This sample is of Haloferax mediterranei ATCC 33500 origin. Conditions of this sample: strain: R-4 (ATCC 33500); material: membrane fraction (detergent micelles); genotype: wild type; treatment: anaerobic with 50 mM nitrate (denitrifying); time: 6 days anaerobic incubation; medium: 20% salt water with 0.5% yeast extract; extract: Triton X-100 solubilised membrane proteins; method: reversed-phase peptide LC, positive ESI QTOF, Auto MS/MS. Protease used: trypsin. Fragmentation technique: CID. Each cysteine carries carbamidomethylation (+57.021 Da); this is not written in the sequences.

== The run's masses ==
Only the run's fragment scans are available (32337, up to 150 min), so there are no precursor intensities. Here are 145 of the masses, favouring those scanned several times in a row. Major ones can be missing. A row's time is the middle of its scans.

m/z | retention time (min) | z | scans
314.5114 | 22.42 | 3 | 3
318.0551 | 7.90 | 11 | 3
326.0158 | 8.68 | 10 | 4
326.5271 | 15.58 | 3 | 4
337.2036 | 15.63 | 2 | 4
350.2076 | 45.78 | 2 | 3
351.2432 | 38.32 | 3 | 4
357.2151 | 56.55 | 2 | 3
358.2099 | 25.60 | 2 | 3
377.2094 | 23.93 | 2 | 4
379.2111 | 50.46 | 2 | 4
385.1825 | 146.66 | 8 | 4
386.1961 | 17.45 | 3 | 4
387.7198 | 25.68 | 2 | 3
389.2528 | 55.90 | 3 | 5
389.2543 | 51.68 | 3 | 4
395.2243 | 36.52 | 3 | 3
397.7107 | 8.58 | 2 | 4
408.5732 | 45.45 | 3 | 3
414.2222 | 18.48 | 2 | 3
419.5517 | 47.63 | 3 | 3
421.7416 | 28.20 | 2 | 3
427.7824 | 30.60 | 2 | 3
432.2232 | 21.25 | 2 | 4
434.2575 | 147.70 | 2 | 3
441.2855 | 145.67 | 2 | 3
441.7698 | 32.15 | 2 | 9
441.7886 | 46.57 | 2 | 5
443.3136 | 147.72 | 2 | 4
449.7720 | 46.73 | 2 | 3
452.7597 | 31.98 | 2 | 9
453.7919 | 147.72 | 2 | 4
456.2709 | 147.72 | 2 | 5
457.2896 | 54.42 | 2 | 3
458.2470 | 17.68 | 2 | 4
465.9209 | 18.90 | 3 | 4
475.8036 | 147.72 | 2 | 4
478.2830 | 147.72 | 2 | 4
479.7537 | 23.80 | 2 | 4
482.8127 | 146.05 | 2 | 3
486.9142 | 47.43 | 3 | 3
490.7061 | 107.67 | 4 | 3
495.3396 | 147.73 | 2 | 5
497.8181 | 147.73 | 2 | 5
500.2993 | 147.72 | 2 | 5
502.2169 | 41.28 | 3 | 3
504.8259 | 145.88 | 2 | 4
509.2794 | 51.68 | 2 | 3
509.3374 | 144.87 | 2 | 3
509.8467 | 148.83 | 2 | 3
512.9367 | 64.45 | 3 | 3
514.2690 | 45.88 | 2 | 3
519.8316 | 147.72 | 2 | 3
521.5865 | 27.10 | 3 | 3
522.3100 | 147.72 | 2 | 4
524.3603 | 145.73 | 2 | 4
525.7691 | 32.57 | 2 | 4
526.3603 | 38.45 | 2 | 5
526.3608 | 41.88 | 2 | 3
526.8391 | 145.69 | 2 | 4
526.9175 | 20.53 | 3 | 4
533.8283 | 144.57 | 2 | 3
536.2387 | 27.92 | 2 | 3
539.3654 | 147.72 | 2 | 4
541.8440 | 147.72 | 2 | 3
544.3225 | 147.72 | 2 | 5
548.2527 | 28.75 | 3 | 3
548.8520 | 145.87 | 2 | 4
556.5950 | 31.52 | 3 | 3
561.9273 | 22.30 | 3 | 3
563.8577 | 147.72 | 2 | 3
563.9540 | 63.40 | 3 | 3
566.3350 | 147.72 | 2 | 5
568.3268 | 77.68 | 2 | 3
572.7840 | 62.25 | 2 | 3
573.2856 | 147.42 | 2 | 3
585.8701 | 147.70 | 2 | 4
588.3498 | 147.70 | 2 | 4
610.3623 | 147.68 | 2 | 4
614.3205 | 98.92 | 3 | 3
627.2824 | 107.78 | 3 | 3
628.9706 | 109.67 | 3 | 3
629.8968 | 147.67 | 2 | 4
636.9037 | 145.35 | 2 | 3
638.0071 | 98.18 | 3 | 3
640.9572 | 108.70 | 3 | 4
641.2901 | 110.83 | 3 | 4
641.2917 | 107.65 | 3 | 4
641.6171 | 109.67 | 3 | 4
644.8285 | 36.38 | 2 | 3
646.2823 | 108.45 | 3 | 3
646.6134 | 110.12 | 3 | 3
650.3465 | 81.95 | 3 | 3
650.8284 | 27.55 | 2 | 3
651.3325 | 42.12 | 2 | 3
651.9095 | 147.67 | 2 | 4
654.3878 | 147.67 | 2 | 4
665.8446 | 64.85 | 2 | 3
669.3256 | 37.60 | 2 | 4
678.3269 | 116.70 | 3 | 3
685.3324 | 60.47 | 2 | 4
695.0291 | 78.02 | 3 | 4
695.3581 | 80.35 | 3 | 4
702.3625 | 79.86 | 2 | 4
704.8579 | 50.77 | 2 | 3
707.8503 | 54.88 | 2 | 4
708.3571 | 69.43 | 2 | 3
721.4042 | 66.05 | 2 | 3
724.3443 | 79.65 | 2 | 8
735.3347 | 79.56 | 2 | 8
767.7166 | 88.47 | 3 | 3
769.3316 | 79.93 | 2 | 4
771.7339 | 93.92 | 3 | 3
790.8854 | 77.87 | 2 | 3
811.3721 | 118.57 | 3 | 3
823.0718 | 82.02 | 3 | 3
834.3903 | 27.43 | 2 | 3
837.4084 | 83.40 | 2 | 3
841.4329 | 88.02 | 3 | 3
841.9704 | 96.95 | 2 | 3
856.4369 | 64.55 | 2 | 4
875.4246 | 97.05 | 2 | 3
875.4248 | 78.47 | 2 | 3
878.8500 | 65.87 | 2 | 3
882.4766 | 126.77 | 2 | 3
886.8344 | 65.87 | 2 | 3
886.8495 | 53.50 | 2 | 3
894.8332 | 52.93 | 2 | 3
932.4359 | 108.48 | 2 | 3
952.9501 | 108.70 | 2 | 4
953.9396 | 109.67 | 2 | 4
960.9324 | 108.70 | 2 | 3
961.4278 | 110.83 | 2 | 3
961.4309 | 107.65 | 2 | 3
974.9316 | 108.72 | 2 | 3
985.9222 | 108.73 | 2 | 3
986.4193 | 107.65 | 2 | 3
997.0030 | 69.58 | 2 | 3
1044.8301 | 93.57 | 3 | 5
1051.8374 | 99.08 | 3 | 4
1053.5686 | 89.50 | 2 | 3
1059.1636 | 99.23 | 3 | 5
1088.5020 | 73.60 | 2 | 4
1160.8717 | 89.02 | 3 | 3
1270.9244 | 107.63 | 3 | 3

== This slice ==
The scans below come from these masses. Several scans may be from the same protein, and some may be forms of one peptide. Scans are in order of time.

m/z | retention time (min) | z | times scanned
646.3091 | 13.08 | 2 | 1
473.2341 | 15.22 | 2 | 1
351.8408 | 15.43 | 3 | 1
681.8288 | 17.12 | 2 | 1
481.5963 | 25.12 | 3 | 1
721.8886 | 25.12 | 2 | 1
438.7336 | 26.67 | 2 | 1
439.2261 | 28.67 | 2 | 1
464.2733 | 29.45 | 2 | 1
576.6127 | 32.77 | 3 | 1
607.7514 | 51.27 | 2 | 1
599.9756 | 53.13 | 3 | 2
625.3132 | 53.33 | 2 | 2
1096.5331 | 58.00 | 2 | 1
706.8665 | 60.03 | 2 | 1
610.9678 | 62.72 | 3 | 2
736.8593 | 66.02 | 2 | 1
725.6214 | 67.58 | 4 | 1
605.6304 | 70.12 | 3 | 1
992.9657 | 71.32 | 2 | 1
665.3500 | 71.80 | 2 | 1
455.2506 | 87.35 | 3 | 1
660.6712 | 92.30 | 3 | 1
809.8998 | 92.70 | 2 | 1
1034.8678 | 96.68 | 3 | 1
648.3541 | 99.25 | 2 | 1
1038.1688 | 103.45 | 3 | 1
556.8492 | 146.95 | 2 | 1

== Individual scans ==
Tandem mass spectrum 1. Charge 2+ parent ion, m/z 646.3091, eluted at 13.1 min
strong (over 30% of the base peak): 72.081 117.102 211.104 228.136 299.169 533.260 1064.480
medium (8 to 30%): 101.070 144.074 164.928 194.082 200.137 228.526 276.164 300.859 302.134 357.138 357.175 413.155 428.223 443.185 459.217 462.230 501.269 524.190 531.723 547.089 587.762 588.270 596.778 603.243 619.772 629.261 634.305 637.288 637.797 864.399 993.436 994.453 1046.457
Peak identities: 276.164 -> y2 +TR, 462.230 -> y4 +GE, 533.260 -> y5 +A, 634.305 -> y6 +T, 864.399 -> y8 +TE, 993.436 -> y9 +E, 1064.480 -> y10 +A, 596.778 -> y11²⁺ +Q, 228.136 -> b2 +VQ, 299.169 -> b3 +A, 1046.457 -> y10-H2O, 587.762 -> y11-H2O²⁺, 588.270 -> y11-NH3²⁺, 211.104 -> b2-NH3, 200.137 -> a2, 637.288 -> precursor-H2O²⁺, 637.797 -> precursor-NH3²⁺, 302.134 -> int AET, 72.081 -> imm. V, 101.070 -> imm. Q
Top candidate: VQAETETAGETR (confident)
From: DUF2892 domain-containing protein (BM92_07075, M0J4C7)

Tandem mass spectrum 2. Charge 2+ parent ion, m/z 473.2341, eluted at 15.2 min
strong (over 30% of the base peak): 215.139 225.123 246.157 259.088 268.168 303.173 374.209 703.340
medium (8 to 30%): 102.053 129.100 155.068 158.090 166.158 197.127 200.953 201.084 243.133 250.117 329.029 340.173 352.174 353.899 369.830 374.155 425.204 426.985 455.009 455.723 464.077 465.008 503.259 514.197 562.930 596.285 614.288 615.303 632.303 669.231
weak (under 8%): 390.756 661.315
Peak identities: 246.157 -> y2 +AR, 503.259 -> y5 +EAG, 632.303 -> y6 +E, 703.340 -> y7 +A, 352.174 -> y7²⁺, 243.133 -> b2 +EL, 158.090 -> y1-NH3, 614.288 -> y6-H2O, 225.123 -> b2-H2O, 425.204 -> b4-H2O, 102.053 -> a1, 215.139 -> a2
Top candidate: ELAEEAGAR (confident)
From: Glycosyl transferase (gtl, I3R4X6)

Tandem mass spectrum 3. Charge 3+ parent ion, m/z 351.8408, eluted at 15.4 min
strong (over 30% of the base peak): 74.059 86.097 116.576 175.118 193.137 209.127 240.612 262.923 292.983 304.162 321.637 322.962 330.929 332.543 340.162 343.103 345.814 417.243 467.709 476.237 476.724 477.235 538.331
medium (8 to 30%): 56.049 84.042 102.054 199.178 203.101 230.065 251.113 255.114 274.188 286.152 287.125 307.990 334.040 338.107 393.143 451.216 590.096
Peak identities: 175.118 -> y1 +R, 304.162 -> y2 +E, 417.243 -> y3 +L, 209.127 -> y3²⁺, 476.724 -> y8²⁺, 286.152 -> y2-H2O, 74.059 -> a1, 86.097 -> imm. L/I, 102.054 -> imm. E
Top candidate: TDHGPELER (fairly confident)
From: phosphoenolpyruvate carboxylase (pepC, I3R7V5)

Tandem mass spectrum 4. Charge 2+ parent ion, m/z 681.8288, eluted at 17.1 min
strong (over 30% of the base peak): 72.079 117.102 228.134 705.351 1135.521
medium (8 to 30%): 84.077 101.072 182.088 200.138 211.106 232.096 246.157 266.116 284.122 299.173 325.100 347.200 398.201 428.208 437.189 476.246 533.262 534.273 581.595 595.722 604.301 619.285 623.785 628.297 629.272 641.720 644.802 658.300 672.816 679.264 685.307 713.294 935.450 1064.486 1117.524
Relative to scan 1, the neutral mass is about 71.04 Da heavier. Shared peaks include that scan's b2 and b3. Shifted by that mass: that scan's y2 to 347.200 (y3 here), y4 to 533.262 (y5 here), y5 to 604.301 (y6 here), y6 to 705.351 (y7 here), y8 to 935.450 (y9 here).
Peak identities: 246.157 -> y2 +RA, 347.200 -> y3 +T, 476.246 -> y4 +E, 533.262 -> y5 +G, 604.301 -> y6 +A, 705.351 -> y7 +T, 935.450 -> y9 +TE, 1064.486 -> y10 +E, 1135.521 -> y11 +A, 228.134 -> b2 +VQ, 299.173 -> b3 +A, 428.208 -> b4 +E, 658.300 -> b6 +TE, 1117.524 -> y11-H2O, 623.785 -> y12-NH3²⁺, 211.106 -> b2-NH3, 628.297 -> b12-H2O²⁺, 200.138 -> a2, 672.816 -> precursor-H2O²⁺, 72.079 -> imm. V, 101.072 -> imm. Q
Top candidate: VQAETETAGETRA (confident)
From: DUF2892 domain-containing protein (BM92_07075, M0J4C7)

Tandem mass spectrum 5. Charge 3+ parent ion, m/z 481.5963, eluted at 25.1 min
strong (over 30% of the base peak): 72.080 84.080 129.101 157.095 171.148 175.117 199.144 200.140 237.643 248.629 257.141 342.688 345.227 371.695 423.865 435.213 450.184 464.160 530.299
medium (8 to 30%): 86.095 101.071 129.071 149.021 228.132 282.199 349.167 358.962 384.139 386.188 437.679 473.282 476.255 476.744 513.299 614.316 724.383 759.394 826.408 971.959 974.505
Peak identities: 175.117 -> y1 +R, 345.227 -> y3 +AV, 473.282 -> y4 +Q, 530.299 -> y5 +G, 199.144 -> b2 +VV, 513.299 -> b5 +VQS, 257.141 -> y5-NH3²⁺, 342.688 -> y6-NH3²⁺, 614.316 -> y12-NH3²⁺, 476.744 -> b10-H2O²⁺, 171.148 -> a2, 200.140 -> int VQ-CO, 228.132 -> int VQ, 72.080 -> imm. V, 101.071 -> imm. Q
Top candidate: VVVQSGDGK[Carbamyl]GQAVR (tentative)
From: Glycosyl transferase (gtl, I3R4X6), if the peptide is right

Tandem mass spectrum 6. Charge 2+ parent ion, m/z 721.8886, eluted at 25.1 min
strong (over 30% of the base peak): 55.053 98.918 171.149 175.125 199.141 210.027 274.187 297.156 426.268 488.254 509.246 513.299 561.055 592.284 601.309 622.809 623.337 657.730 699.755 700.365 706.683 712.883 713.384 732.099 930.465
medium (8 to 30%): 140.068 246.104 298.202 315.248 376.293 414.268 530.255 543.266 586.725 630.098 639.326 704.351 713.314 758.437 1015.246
Peak identities: nothing assigned
Top candidate: unidentified

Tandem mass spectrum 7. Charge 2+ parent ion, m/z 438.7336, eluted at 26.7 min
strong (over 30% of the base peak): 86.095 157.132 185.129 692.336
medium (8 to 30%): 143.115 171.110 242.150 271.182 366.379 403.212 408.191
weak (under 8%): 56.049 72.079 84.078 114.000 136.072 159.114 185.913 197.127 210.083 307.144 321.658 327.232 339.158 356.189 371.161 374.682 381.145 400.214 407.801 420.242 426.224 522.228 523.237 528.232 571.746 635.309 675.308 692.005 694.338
Peak identities: 307.144 -> y2 +CK, 408.191 -> y3 +T, 522.228 -> y4 +N, 635.309 -> y5 +I, 692.336 -> y6 +G, 403.212 -> y7²⁺ +L, 185.129 -> b2 +AL, 242.150 -> b3 +G, 675.308 -> y6-NH3, 157.132 -> a2, 171.110 -> int LG, 86.095 -> imm. L/I
Top candidate: ALGINTCK (confident)
From: DUF2892 domain-containing protein (BM92_07075, M0J4C7)

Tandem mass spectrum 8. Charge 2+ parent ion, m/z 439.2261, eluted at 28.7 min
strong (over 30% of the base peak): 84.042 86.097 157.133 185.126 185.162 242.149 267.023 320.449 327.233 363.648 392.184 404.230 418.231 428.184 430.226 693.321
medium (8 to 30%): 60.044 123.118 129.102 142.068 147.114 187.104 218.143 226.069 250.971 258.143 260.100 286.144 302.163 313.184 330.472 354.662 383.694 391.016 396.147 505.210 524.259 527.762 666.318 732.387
Peak identities: nothing assigned
Top candidate: not identified

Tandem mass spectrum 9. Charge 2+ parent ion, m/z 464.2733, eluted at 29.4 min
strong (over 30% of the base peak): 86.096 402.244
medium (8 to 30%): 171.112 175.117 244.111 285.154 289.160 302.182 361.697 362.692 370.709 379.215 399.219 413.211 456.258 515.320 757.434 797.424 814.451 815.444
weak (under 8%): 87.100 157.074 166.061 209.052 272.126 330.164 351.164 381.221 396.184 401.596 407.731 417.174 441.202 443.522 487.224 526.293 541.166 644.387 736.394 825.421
Peak identities: 175.117 -> y1 +R, 289.160 -> y2 +N, 402.244 -> y3 +I, 515.320 -> y4 +I, 757.434 -> y6 +NQ, 379.215 -> y6²⁺, 814.451 -> y7 +G, 407.731 -> y7²⁺, 171.112 -> b2 +IG, 285.154 -> b3 +N, 413.211 -> b4 +Q, 526.293 -> b5 +I, 370.709 -> y6-NH3²⁺, 797.424 -> y7-NH3, 399.219 -> y7-NH3²⁺, 396.184 -> b4-NH3, 736.394 -> b7-NH3, 86.096 -> imm. L/I, 87.100 -> imm. L/I M+1
Top candidate: IGNQIINR (confident)
From: Glycosyl transferase (gtl, I3R4X6)

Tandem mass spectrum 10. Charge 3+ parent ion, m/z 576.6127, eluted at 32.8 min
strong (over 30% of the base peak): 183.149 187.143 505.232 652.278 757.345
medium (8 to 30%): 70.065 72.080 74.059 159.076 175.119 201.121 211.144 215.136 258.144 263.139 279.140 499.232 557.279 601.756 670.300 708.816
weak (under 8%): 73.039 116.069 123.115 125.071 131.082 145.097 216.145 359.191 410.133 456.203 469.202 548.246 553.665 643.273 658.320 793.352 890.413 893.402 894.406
Peak identities: 175.119 -> y1 +R, 557.279 -> y5, 279.140 -> y5²⁺, 658.320 -> y6 +T, 601.756 -> y12²⁺, 652.278 -> y13²⁺ +T, 708.816 -> y14²⁺ +I, 757.345 -> y15²⁺ +P, 505.232 -> y15³⁺, 215.136 -> b2 +TI, 643.273 -> y13-H2O²⁺, 74.059 -> a1, 187.143 -> a2, 131.082 -> int GT-CO, 159.076 -> int GT, 183.149 -> int IP-CO, 211.144 -> int IP, 70.065 -> imm. P
Top candidate: TIPITAGDDEGTSSAHR (fairly confident)
From: Hsp20 type chaperone (hsp20, I3R6Z0)

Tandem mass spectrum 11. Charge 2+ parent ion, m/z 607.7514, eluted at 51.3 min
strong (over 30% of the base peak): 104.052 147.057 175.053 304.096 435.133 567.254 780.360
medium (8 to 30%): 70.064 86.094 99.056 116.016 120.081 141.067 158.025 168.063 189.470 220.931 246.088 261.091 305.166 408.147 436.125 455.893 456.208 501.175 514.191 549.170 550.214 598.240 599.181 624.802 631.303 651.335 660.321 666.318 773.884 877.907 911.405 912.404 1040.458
Peak identities: 567.254 -> y5, 666.318 -> y6 +V, 780.360 -> y7 +N, 911.405 -> y8 +M, 456.208 -> y8²⁺, 1040.458 -> y9 +E, 175.053 -> b1 +[Carbamyl]-M, 304.096 -> b2 +E, 435.133 -> b3 +M, 549.170 -> b4 +N, 147.057 -> a1, 261.091 -> int EM, 104.052 -> imm. M
Top candidate: [Carbamyl]-MEMNVGGYDR (fairly confident)
From: DUF2892 domain-containing protein (BM92_07075, M0J4C7)

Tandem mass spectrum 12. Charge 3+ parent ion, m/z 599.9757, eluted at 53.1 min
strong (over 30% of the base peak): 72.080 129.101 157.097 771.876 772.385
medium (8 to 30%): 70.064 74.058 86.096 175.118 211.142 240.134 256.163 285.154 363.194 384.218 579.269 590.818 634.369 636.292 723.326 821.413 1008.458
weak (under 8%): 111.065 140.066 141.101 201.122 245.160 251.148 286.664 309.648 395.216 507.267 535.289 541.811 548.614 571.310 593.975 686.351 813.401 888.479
Peak identities: 175.118 -> y1 +R, 363.194 -> y3 +ST, 579.269 -> y5 +TD, 636.292 -> y6 +G, 723.326 -> y7 +S, 1008.458 -> y10 +PST, 686.351 -> y13²⁺ +IHL, 771.876 -> y15²⁺ +GN, 821.413 -> y16²⁺ +V, 157.097 -> b2 +GV, 256.163 -> b3 +V, 309.648 -> y6-H2O²⁺, 129.101 -> a2, 593.975 -> precursor-H2O³⁺, 211.142 -> int LP, 251.148 -> int IH, 285.154 -> int GNI, 70.064 -> imm. P, 72.080 -> imm. V, 86.096 -> imm. L/I
Top candidate: GVVGNIHLPSTSGTDSTR (confident)
From: DUF8070 domain-containing protein (E6P09_09695, A0A4P8P4S8)

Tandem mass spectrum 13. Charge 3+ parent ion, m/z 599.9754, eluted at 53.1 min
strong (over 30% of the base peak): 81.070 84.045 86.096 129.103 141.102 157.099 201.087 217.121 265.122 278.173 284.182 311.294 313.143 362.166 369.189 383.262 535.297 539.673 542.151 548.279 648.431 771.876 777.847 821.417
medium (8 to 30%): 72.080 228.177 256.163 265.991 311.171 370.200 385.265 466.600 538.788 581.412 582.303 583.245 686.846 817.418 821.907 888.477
Same precursor as scan 12 and at about the same time. The peaks in common include that scan's b2, b3, y15²⁺ and y16²⁺.
Peak identities: 362.166 -> y7²⁺, 771.876 -> y15²⁺, 821.417 -> y16²⁺ +V, 157.099 -> b2 +GV, 256.163 -> b3 +V, 129.103 -> a2, 72.080 -> imm. V, 86.096 -> imm. L/I
Top candidate: GVVGNIHLPSTSGTDSTR (tentative)
From: DUF8070 domain-containing protein (E6P09_09695, A0A4P8P4S8), if the peptide is right

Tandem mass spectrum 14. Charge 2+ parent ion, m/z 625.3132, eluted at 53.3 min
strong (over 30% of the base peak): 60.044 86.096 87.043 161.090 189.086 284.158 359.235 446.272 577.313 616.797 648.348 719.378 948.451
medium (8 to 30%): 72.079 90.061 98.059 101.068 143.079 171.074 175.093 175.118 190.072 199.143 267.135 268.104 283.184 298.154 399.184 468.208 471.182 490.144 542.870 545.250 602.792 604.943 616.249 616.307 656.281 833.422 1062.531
Peak identities: 175.118 -> y1 +R, 359.235 -> y3 +LA, 446.272 -> y4 +S, 577.313 -> y5 +M, 648.348 -> y6 +A, 719.378 -> y7 +A, 833.422 -> y8 +N, 948.451 -> y9 +D, 189.086 -> b2 +ST, 171.074 -> b2-H2O, 284.158 -> b3-H2O, 399.184 -> b4-H2O, 656.281 -> b7-NH3, 60.044 -> a1, 161.090 -> a2, 616.307 -> precursor-H2O²⁺, 616.797 -> precursor-NH3²⁺, 86.096 -> imm. L/I
Top candidate: STLDNAAMSLAR (confident)
From: phosphoenolpyruvate carboxylase (pepC, I3R7V5)

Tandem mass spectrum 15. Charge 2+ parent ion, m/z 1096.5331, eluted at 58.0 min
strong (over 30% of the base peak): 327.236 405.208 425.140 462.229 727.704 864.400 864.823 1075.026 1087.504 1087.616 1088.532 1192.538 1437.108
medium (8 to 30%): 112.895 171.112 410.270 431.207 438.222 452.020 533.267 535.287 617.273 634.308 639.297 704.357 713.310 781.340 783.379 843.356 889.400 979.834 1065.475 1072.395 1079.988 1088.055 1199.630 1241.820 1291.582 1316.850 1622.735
Peak identities: 405.208 -> y3 +ETR, 462.229 -> y4 +G, 533.267 -> y5 +A, 634.308 -> y6 +T, 864.400 -> y8 +TE, 1192.538 -> y11 +QAE, 1622.735 -> y14 +CK[Carbamyl]V, 1199.630 -> b11, 431.207 -> int CK[Carbamyl]V
Top candidate: ALGINTCK[Carbamyl]VQAETETAGETR (doubtful)
From: DUF2892 domain-containing protein (BM92_07075, M0J4C7), if the peptide is right

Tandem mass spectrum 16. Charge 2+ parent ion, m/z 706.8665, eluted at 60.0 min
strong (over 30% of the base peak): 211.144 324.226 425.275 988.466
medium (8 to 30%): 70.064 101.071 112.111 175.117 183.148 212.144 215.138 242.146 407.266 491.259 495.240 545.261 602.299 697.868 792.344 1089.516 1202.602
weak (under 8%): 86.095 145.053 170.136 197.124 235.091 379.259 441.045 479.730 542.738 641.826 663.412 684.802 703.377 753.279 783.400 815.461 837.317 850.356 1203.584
Peak identities: nothing assigned
Top candidate: no reliable match

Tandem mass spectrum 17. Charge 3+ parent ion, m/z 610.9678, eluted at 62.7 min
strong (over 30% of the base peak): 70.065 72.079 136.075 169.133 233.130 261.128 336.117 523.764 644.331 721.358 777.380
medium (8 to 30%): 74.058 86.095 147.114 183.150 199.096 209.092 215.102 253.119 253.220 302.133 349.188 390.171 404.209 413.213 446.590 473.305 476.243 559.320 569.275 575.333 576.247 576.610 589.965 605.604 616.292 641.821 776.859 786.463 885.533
Peak identities: 559.320 -> y5, 413.213 -> y7²⁺ +EH, 616.292 -> y11²⁺, 721.358 -> y13²⁺ +PL, 261.128 -> b2 +M[Oxidation]L, 390.171 -> b3 +E, 404.209 -> y7-H2O²⁺, 233.130 -> a2, 70.065 -> imm. P, 72.079 -> imm. V, 86.095 -> imm. L/I, 136.075 -> imm. Y
Top candidate: M[Oxidation]LEPLGEGYEHVIGDR (fairly confident)
From: Glycosyl transferase (gtl, I3R4X6)

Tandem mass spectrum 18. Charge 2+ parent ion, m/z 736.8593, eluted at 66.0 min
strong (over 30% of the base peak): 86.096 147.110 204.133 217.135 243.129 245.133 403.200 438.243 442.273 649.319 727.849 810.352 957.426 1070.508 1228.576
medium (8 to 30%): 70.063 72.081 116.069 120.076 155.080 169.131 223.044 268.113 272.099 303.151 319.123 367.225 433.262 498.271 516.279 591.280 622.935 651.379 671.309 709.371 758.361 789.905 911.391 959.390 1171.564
Peak identities: 147.110 -> y1 +K, 204.133 -> y2 +G, 438.243 -> y4 +AY, 810.352 -> y7 +ENE, 957.426 -> y8 +F, 1070.508 -> y9 +L, 1171.564 -> y10 +T, 1228.576 -> y11 +G, 245.133 -> b2 +IM, 403.200 -> b4 +GT, 516.279 -> b5 +L, 671.309 -> y12-H2O²⁺, 498.271 -> b5-H2O, 217.135 -> a2, 727.849 -> precursor-H2O²⁺, 86.096 -> imm. L/I
Top candidate: IMGTLFENEAYGK (confident)
From: phosphoenolpyruvate carboxylase (pepC, I3R7V5)

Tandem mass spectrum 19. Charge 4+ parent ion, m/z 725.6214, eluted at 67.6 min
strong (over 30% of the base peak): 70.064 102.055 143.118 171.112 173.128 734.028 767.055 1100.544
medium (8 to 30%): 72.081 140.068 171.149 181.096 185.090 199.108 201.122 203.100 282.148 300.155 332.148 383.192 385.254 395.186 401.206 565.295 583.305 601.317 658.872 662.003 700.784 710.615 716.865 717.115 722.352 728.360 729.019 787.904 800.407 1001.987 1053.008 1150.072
Peak identities: 385.254 -> y3 +PIR, 787.904 -> y14²⁺, 1100.544 -> y19²⁺, 734.028 -> y19³⁺, 1150.072 -> y20²⁺ +V, 767.055 -> y20³⁺, 171.112 -> b2 +GI, 300.155 -> b3 +E, 401.206 -> b4 +T, 601.317 -> b6 +TV, 282.148 -> b3-H2O, 383.192 -> b4-H2O, 583.305 -> b6-H2O, 143.118 -> a2, 173.128 -> int TV-CO, 181.096 -> int PT-H2O, 185.090 -> int TT-H2O, 199.108 -> int PT, 201.122 -> int TV, 203.100 -> int TT, 70.064 -> imm. P, 72.081 -> imm. V, 102.055 -> imm. E
Top candidate: GIETTVVPTTYYPRPDGSDTNLHPIR (fairly confident)
From: Glycosyl transferase (gtl, I3R4X6)

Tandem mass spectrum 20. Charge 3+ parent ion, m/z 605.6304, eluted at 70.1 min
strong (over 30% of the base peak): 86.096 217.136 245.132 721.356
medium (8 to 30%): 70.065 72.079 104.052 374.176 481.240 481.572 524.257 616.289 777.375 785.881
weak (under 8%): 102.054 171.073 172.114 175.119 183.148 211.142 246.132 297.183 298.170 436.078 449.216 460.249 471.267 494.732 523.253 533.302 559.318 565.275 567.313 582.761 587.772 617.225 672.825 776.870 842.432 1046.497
Against scan 17, this peptide measures about 16.01 Da lighter. The peaks in common include scan 17's y5, y11²⁺ and y13²⁺.
Peak identities: 175.119 -> y1 +R, 460.249 -> y4 +IGD, 559.318 -> y5 +V, 523.253 -> y9²⁺, 587.772 -> y10²⁺ +E, 616.289 -> y11²⁺ +G, 672.825 -> y12²⁺ +L, 721.356 -> y13²⁺ +P, 481.240 -> y13³⁺, 785.881 -> y14²⁺ +E, 524.257 -> y14³⁺, 842.432 -> y15²⁺ +L, 245.132 -> b2 +ML, 374.176 -> b3 +E, 776.870 -> y14-H2O²⁺, 777.375 -> y14-NH3²⁺, 217.136 -> a2, 183.148 -> int PL-CO, 211.142 -> int PL, 70.065 -> imm. P, 72.079 -> imm. V, 86.096 -> imm. L/I, 102.054 -> imm. E, 104.052 -> imm. M, 481.572 -> y13³⁺ M+1
Top candidate: MLEPLGEGYEHVIGDR (confident)
From: Glycosyl transferase (gtl, I3R4X6)

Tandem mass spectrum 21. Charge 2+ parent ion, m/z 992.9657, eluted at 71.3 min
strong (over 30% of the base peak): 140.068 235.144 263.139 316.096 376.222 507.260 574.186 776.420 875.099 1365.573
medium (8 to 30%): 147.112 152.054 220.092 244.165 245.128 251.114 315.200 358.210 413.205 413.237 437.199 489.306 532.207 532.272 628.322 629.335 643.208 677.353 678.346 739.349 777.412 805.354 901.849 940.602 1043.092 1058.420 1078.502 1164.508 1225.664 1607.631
Peak identities: 147.112 -> y1 +K, 244.165 -> y2 +P, 315.200 -> y3 +A, 628.322 -> y6 +PTD, 1078.502 -> y10, 1365.573 -> y13 +DGD, 805.354 -> y15²⁺ +ML, 263.139 -> b2 +YV, 376.222 -> b3 +L, 507.260 -> b4 +M, 413.205 -> y4-NH3, 245.128 -> b2-H2O, 358.210 -> b3-H2O, 235.144 -> a2
Top candidate: YVLMLDGDGTYEPTDAPK (confident)
From: Glycosyl transferase (gtl, I3R4X6)

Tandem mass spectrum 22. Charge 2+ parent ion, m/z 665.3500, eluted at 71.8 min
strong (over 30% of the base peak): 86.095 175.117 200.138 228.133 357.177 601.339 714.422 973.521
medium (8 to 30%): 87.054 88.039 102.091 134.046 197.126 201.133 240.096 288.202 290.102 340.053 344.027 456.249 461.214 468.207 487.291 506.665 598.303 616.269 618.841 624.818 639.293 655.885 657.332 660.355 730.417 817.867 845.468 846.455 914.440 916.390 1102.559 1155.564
Peak identities: 175.117 -> y1 +R, 288.202 -> y2 +I, 487.291 -> y4 +AQ, 601.339 -> y5 +N, 714.422 -> y6 +L, 845.468 -> y7 +M, 973.521 -> y8 +Q, 1102.559 -> y9 +E, 228.133 -> b2 +NL, 357.177 -> b3 +E, 616.269 -> b5 +QM, 914.440 -> b8 +LNA, 1155.564 -> b10 +QI, 468.207 -> b4-NH3, 87.054 -> a1, 200.138 -> a2, 86.095 -> imm. L/I
Top candidate: NLEQMLNAQIR (confident)
From: phosphoenolpyruvate carboxylase (pepC, I3R7V5)

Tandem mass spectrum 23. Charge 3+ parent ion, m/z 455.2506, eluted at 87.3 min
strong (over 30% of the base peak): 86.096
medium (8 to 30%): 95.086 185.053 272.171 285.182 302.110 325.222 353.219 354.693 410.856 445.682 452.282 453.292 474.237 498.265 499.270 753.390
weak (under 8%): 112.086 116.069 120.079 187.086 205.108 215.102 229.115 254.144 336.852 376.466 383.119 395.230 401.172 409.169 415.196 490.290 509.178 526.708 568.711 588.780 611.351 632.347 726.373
Peak identities: nothing assigned
Top candidate: no reliable match

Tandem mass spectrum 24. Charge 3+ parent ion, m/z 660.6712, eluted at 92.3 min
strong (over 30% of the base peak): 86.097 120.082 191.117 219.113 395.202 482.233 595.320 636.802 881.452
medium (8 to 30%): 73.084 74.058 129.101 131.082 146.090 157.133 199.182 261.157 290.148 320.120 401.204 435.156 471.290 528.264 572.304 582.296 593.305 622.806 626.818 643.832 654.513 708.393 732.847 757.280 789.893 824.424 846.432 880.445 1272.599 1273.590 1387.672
Peak identities: 395.202 -> y3 +GYR, 482.233 -> y4 +S, 595.320 -> y5 +L, 708.393 -> y6 +I, 880.445 -> y8 +GD, 732.847 -> y13²⁺, 881.452 -> y16²⁺ +ALI, 219.113 -> b2 +AF, 290.148 -> b3 +A, 1272.599 -> b12, 636.802 -> b12²⁺, 191.117 -> a2, 320.120 -> int DFG, 86.097 -> imm. L/I, 120.082 -> imm. F
Top candidate: AFALIHGQDFGDILSGYR (fairly confident)
From: Glycosyl transferase (gtl, I3R4X6)

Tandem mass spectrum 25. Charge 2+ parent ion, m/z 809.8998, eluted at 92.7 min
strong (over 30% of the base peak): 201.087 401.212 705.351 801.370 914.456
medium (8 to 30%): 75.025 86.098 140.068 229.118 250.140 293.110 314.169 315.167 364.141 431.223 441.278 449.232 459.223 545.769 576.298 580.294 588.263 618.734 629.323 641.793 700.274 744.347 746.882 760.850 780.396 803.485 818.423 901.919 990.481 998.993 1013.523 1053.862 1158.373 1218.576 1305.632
Peak identities: 401.212 -> y3 +PER, 629.323 -> y5 +LD, 744.347 -> y6 +D, 801.370 -> y7 +G, 914.456 -> y8 +L, 1013.523 -> y9 +V, 1305.632 -> y11 +YE, 201.087 -> b2 +EA, 314.169 -> b3 +L, 705.351 -> b6 +YEV, 818.423 -> b7 +L, 990.481 -> b9 +GD, 1218.576 -> b11 +LD, 459.223 -> b4-H2O, 588.263 -> b5-H2O, 229.118 -> int EV, 293.110 -> int YE, 86.098 -> imm. L/I
Top candidate: EALYEVLGDLDPER (confident)
From: phosphoenolpyruvate carboxylase (pepC, I3R7V5)

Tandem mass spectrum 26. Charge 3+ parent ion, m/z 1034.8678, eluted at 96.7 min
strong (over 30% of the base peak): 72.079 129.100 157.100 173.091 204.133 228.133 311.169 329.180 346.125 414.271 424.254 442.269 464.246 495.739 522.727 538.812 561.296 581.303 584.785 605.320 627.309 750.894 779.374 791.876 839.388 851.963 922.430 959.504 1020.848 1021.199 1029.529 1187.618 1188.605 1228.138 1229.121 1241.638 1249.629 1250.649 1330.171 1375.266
Peak identities: nothing assigned
Top candidate: no reliable match

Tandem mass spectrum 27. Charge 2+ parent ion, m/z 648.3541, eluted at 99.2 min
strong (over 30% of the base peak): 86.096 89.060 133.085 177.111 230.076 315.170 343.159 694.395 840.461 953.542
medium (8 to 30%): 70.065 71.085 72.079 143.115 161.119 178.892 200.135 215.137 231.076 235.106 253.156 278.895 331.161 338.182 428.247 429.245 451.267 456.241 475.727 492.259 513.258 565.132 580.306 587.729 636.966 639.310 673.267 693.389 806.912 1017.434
Peak identities: 338.182 -> y2 +YR, 451.267 -> y3 +L, 580.306 -> y4 +E, 693.389 -> y5 +L, 840.461 -> y6 +F, 953.542 -> y7 +I, 230.076 -> b3 +DGG, 343.159 -> b4 +I, 456.241 -> b5 +I, 428.247 -> a5, 86.096 -> imm. L/I
Top candidate: DGGIIFLELYR (confident)
From: Glycosyl transferase (gtl, I3R4X6)

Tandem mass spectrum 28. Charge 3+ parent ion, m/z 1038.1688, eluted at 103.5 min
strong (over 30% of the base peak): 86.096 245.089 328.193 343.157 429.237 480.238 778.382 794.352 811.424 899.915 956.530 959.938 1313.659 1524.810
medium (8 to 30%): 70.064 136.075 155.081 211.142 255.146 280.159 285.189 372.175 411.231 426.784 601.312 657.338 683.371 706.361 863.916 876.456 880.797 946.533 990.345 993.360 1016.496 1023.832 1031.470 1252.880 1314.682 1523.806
Peak identities: nothing assigned
Top candidate: unidentified

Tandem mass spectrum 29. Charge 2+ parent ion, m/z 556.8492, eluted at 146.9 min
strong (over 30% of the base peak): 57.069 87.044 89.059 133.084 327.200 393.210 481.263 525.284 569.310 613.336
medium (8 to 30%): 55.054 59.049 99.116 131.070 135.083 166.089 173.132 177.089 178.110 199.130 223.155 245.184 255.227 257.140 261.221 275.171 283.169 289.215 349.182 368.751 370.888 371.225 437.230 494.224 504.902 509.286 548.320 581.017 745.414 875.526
Peak identities: nothing assigned
Top candidate: no confident match

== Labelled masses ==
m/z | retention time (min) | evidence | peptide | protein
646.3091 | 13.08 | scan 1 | VQAETETAGETR | DUF2892 domain-containing protein (M0J4C7)
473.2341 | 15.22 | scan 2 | ELAEEAGAR | gtl
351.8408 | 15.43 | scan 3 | TDHGPELER | pepC
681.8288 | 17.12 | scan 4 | VQAETETAGETRA | DUF2892 domain-containing protein (M0J4C7)
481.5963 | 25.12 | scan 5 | VVVQSGDGK[Carbamyl]GQAVR (only a guess) | gtl, if the peptide is right
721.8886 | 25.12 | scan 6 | unknown | -
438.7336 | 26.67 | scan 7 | ALGINTCK | DUF2892 domain-containing protein (M0J4C7)
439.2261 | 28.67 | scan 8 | unknown | -
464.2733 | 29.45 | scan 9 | IGNQIINR | gtl
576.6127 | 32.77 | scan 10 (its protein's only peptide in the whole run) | TIPITAGDDEGTSSAHR | hsp20 (rests on one peptide)
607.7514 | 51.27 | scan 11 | [Carbamyl]-MEMNVGGYDR | DUF2892 domain-containing protein (M0J4C7)
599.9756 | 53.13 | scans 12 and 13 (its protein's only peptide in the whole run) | GVVGNIHLPSTSGTDSTR | DUF8070 domain-containing protein (A0A4P8P4S8) (rests on one peptide)
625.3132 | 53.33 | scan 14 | STLDNAAMSLAR | pepC
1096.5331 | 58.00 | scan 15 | ALGINTCK[Carbamyl]VQAETETAGETR (only a guess) | DUF2892 domain-containing protein (M0J4C7), if the peptide is right
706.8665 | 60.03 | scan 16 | unknown | -
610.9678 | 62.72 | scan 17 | M[Oxidation]LEPLGEGYEHVIGDR | gtl
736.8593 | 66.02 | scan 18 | IMGTLFENEAYGK | pepC
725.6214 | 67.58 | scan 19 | GIETTVVPTTYYPRPDGSDTNLHPIR | gtl
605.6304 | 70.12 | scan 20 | MLEPLGEGYEHVIGDR | gtl
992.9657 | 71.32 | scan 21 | YVLMLDGDGTYEPTDAPK | gtl
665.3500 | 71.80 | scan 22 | NLEQMLNAQIR | pepC
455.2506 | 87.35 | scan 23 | unknown | -
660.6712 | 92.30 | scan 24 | AFALIHGQDFGDILSGYR | gtl
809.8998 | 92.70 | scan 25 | EALYEVLGDLDPER | pepC
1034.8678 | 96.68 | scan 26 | unknown | -
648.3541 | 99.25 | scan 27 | DGGIIFLELYR | gtl
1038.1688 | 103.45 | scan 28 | unknown | -
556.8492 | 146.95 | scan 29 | unknown | -

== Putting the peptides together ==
- Scans 1, 4, 7 and 11: 4 peptides of DUF2892 domain-containing protein (BM92_07075, M0J4C7). These scans cover residues 1-10 and 68-88 of its 88 residues. Scan 15 may belong here too.
- Scans 2, 9, 17, 19, 20, 21, 24 and 27: 7 peptides of Glycosyl transferase (gtl, I3R4X6). These scans cover residues 47-55, 80-113, 128-153 and 184-220 of its 308 residues. Scan 5 may belong here too.
- Scans 3, 14, 18, 22 and 25: 5 peptides of phosphoenolpyruvate carboxylase (pepC, I3R7V5). These scans cover residues 54-67, 297-305, 533-545, 649-659 and 785-796 of its 897 residues.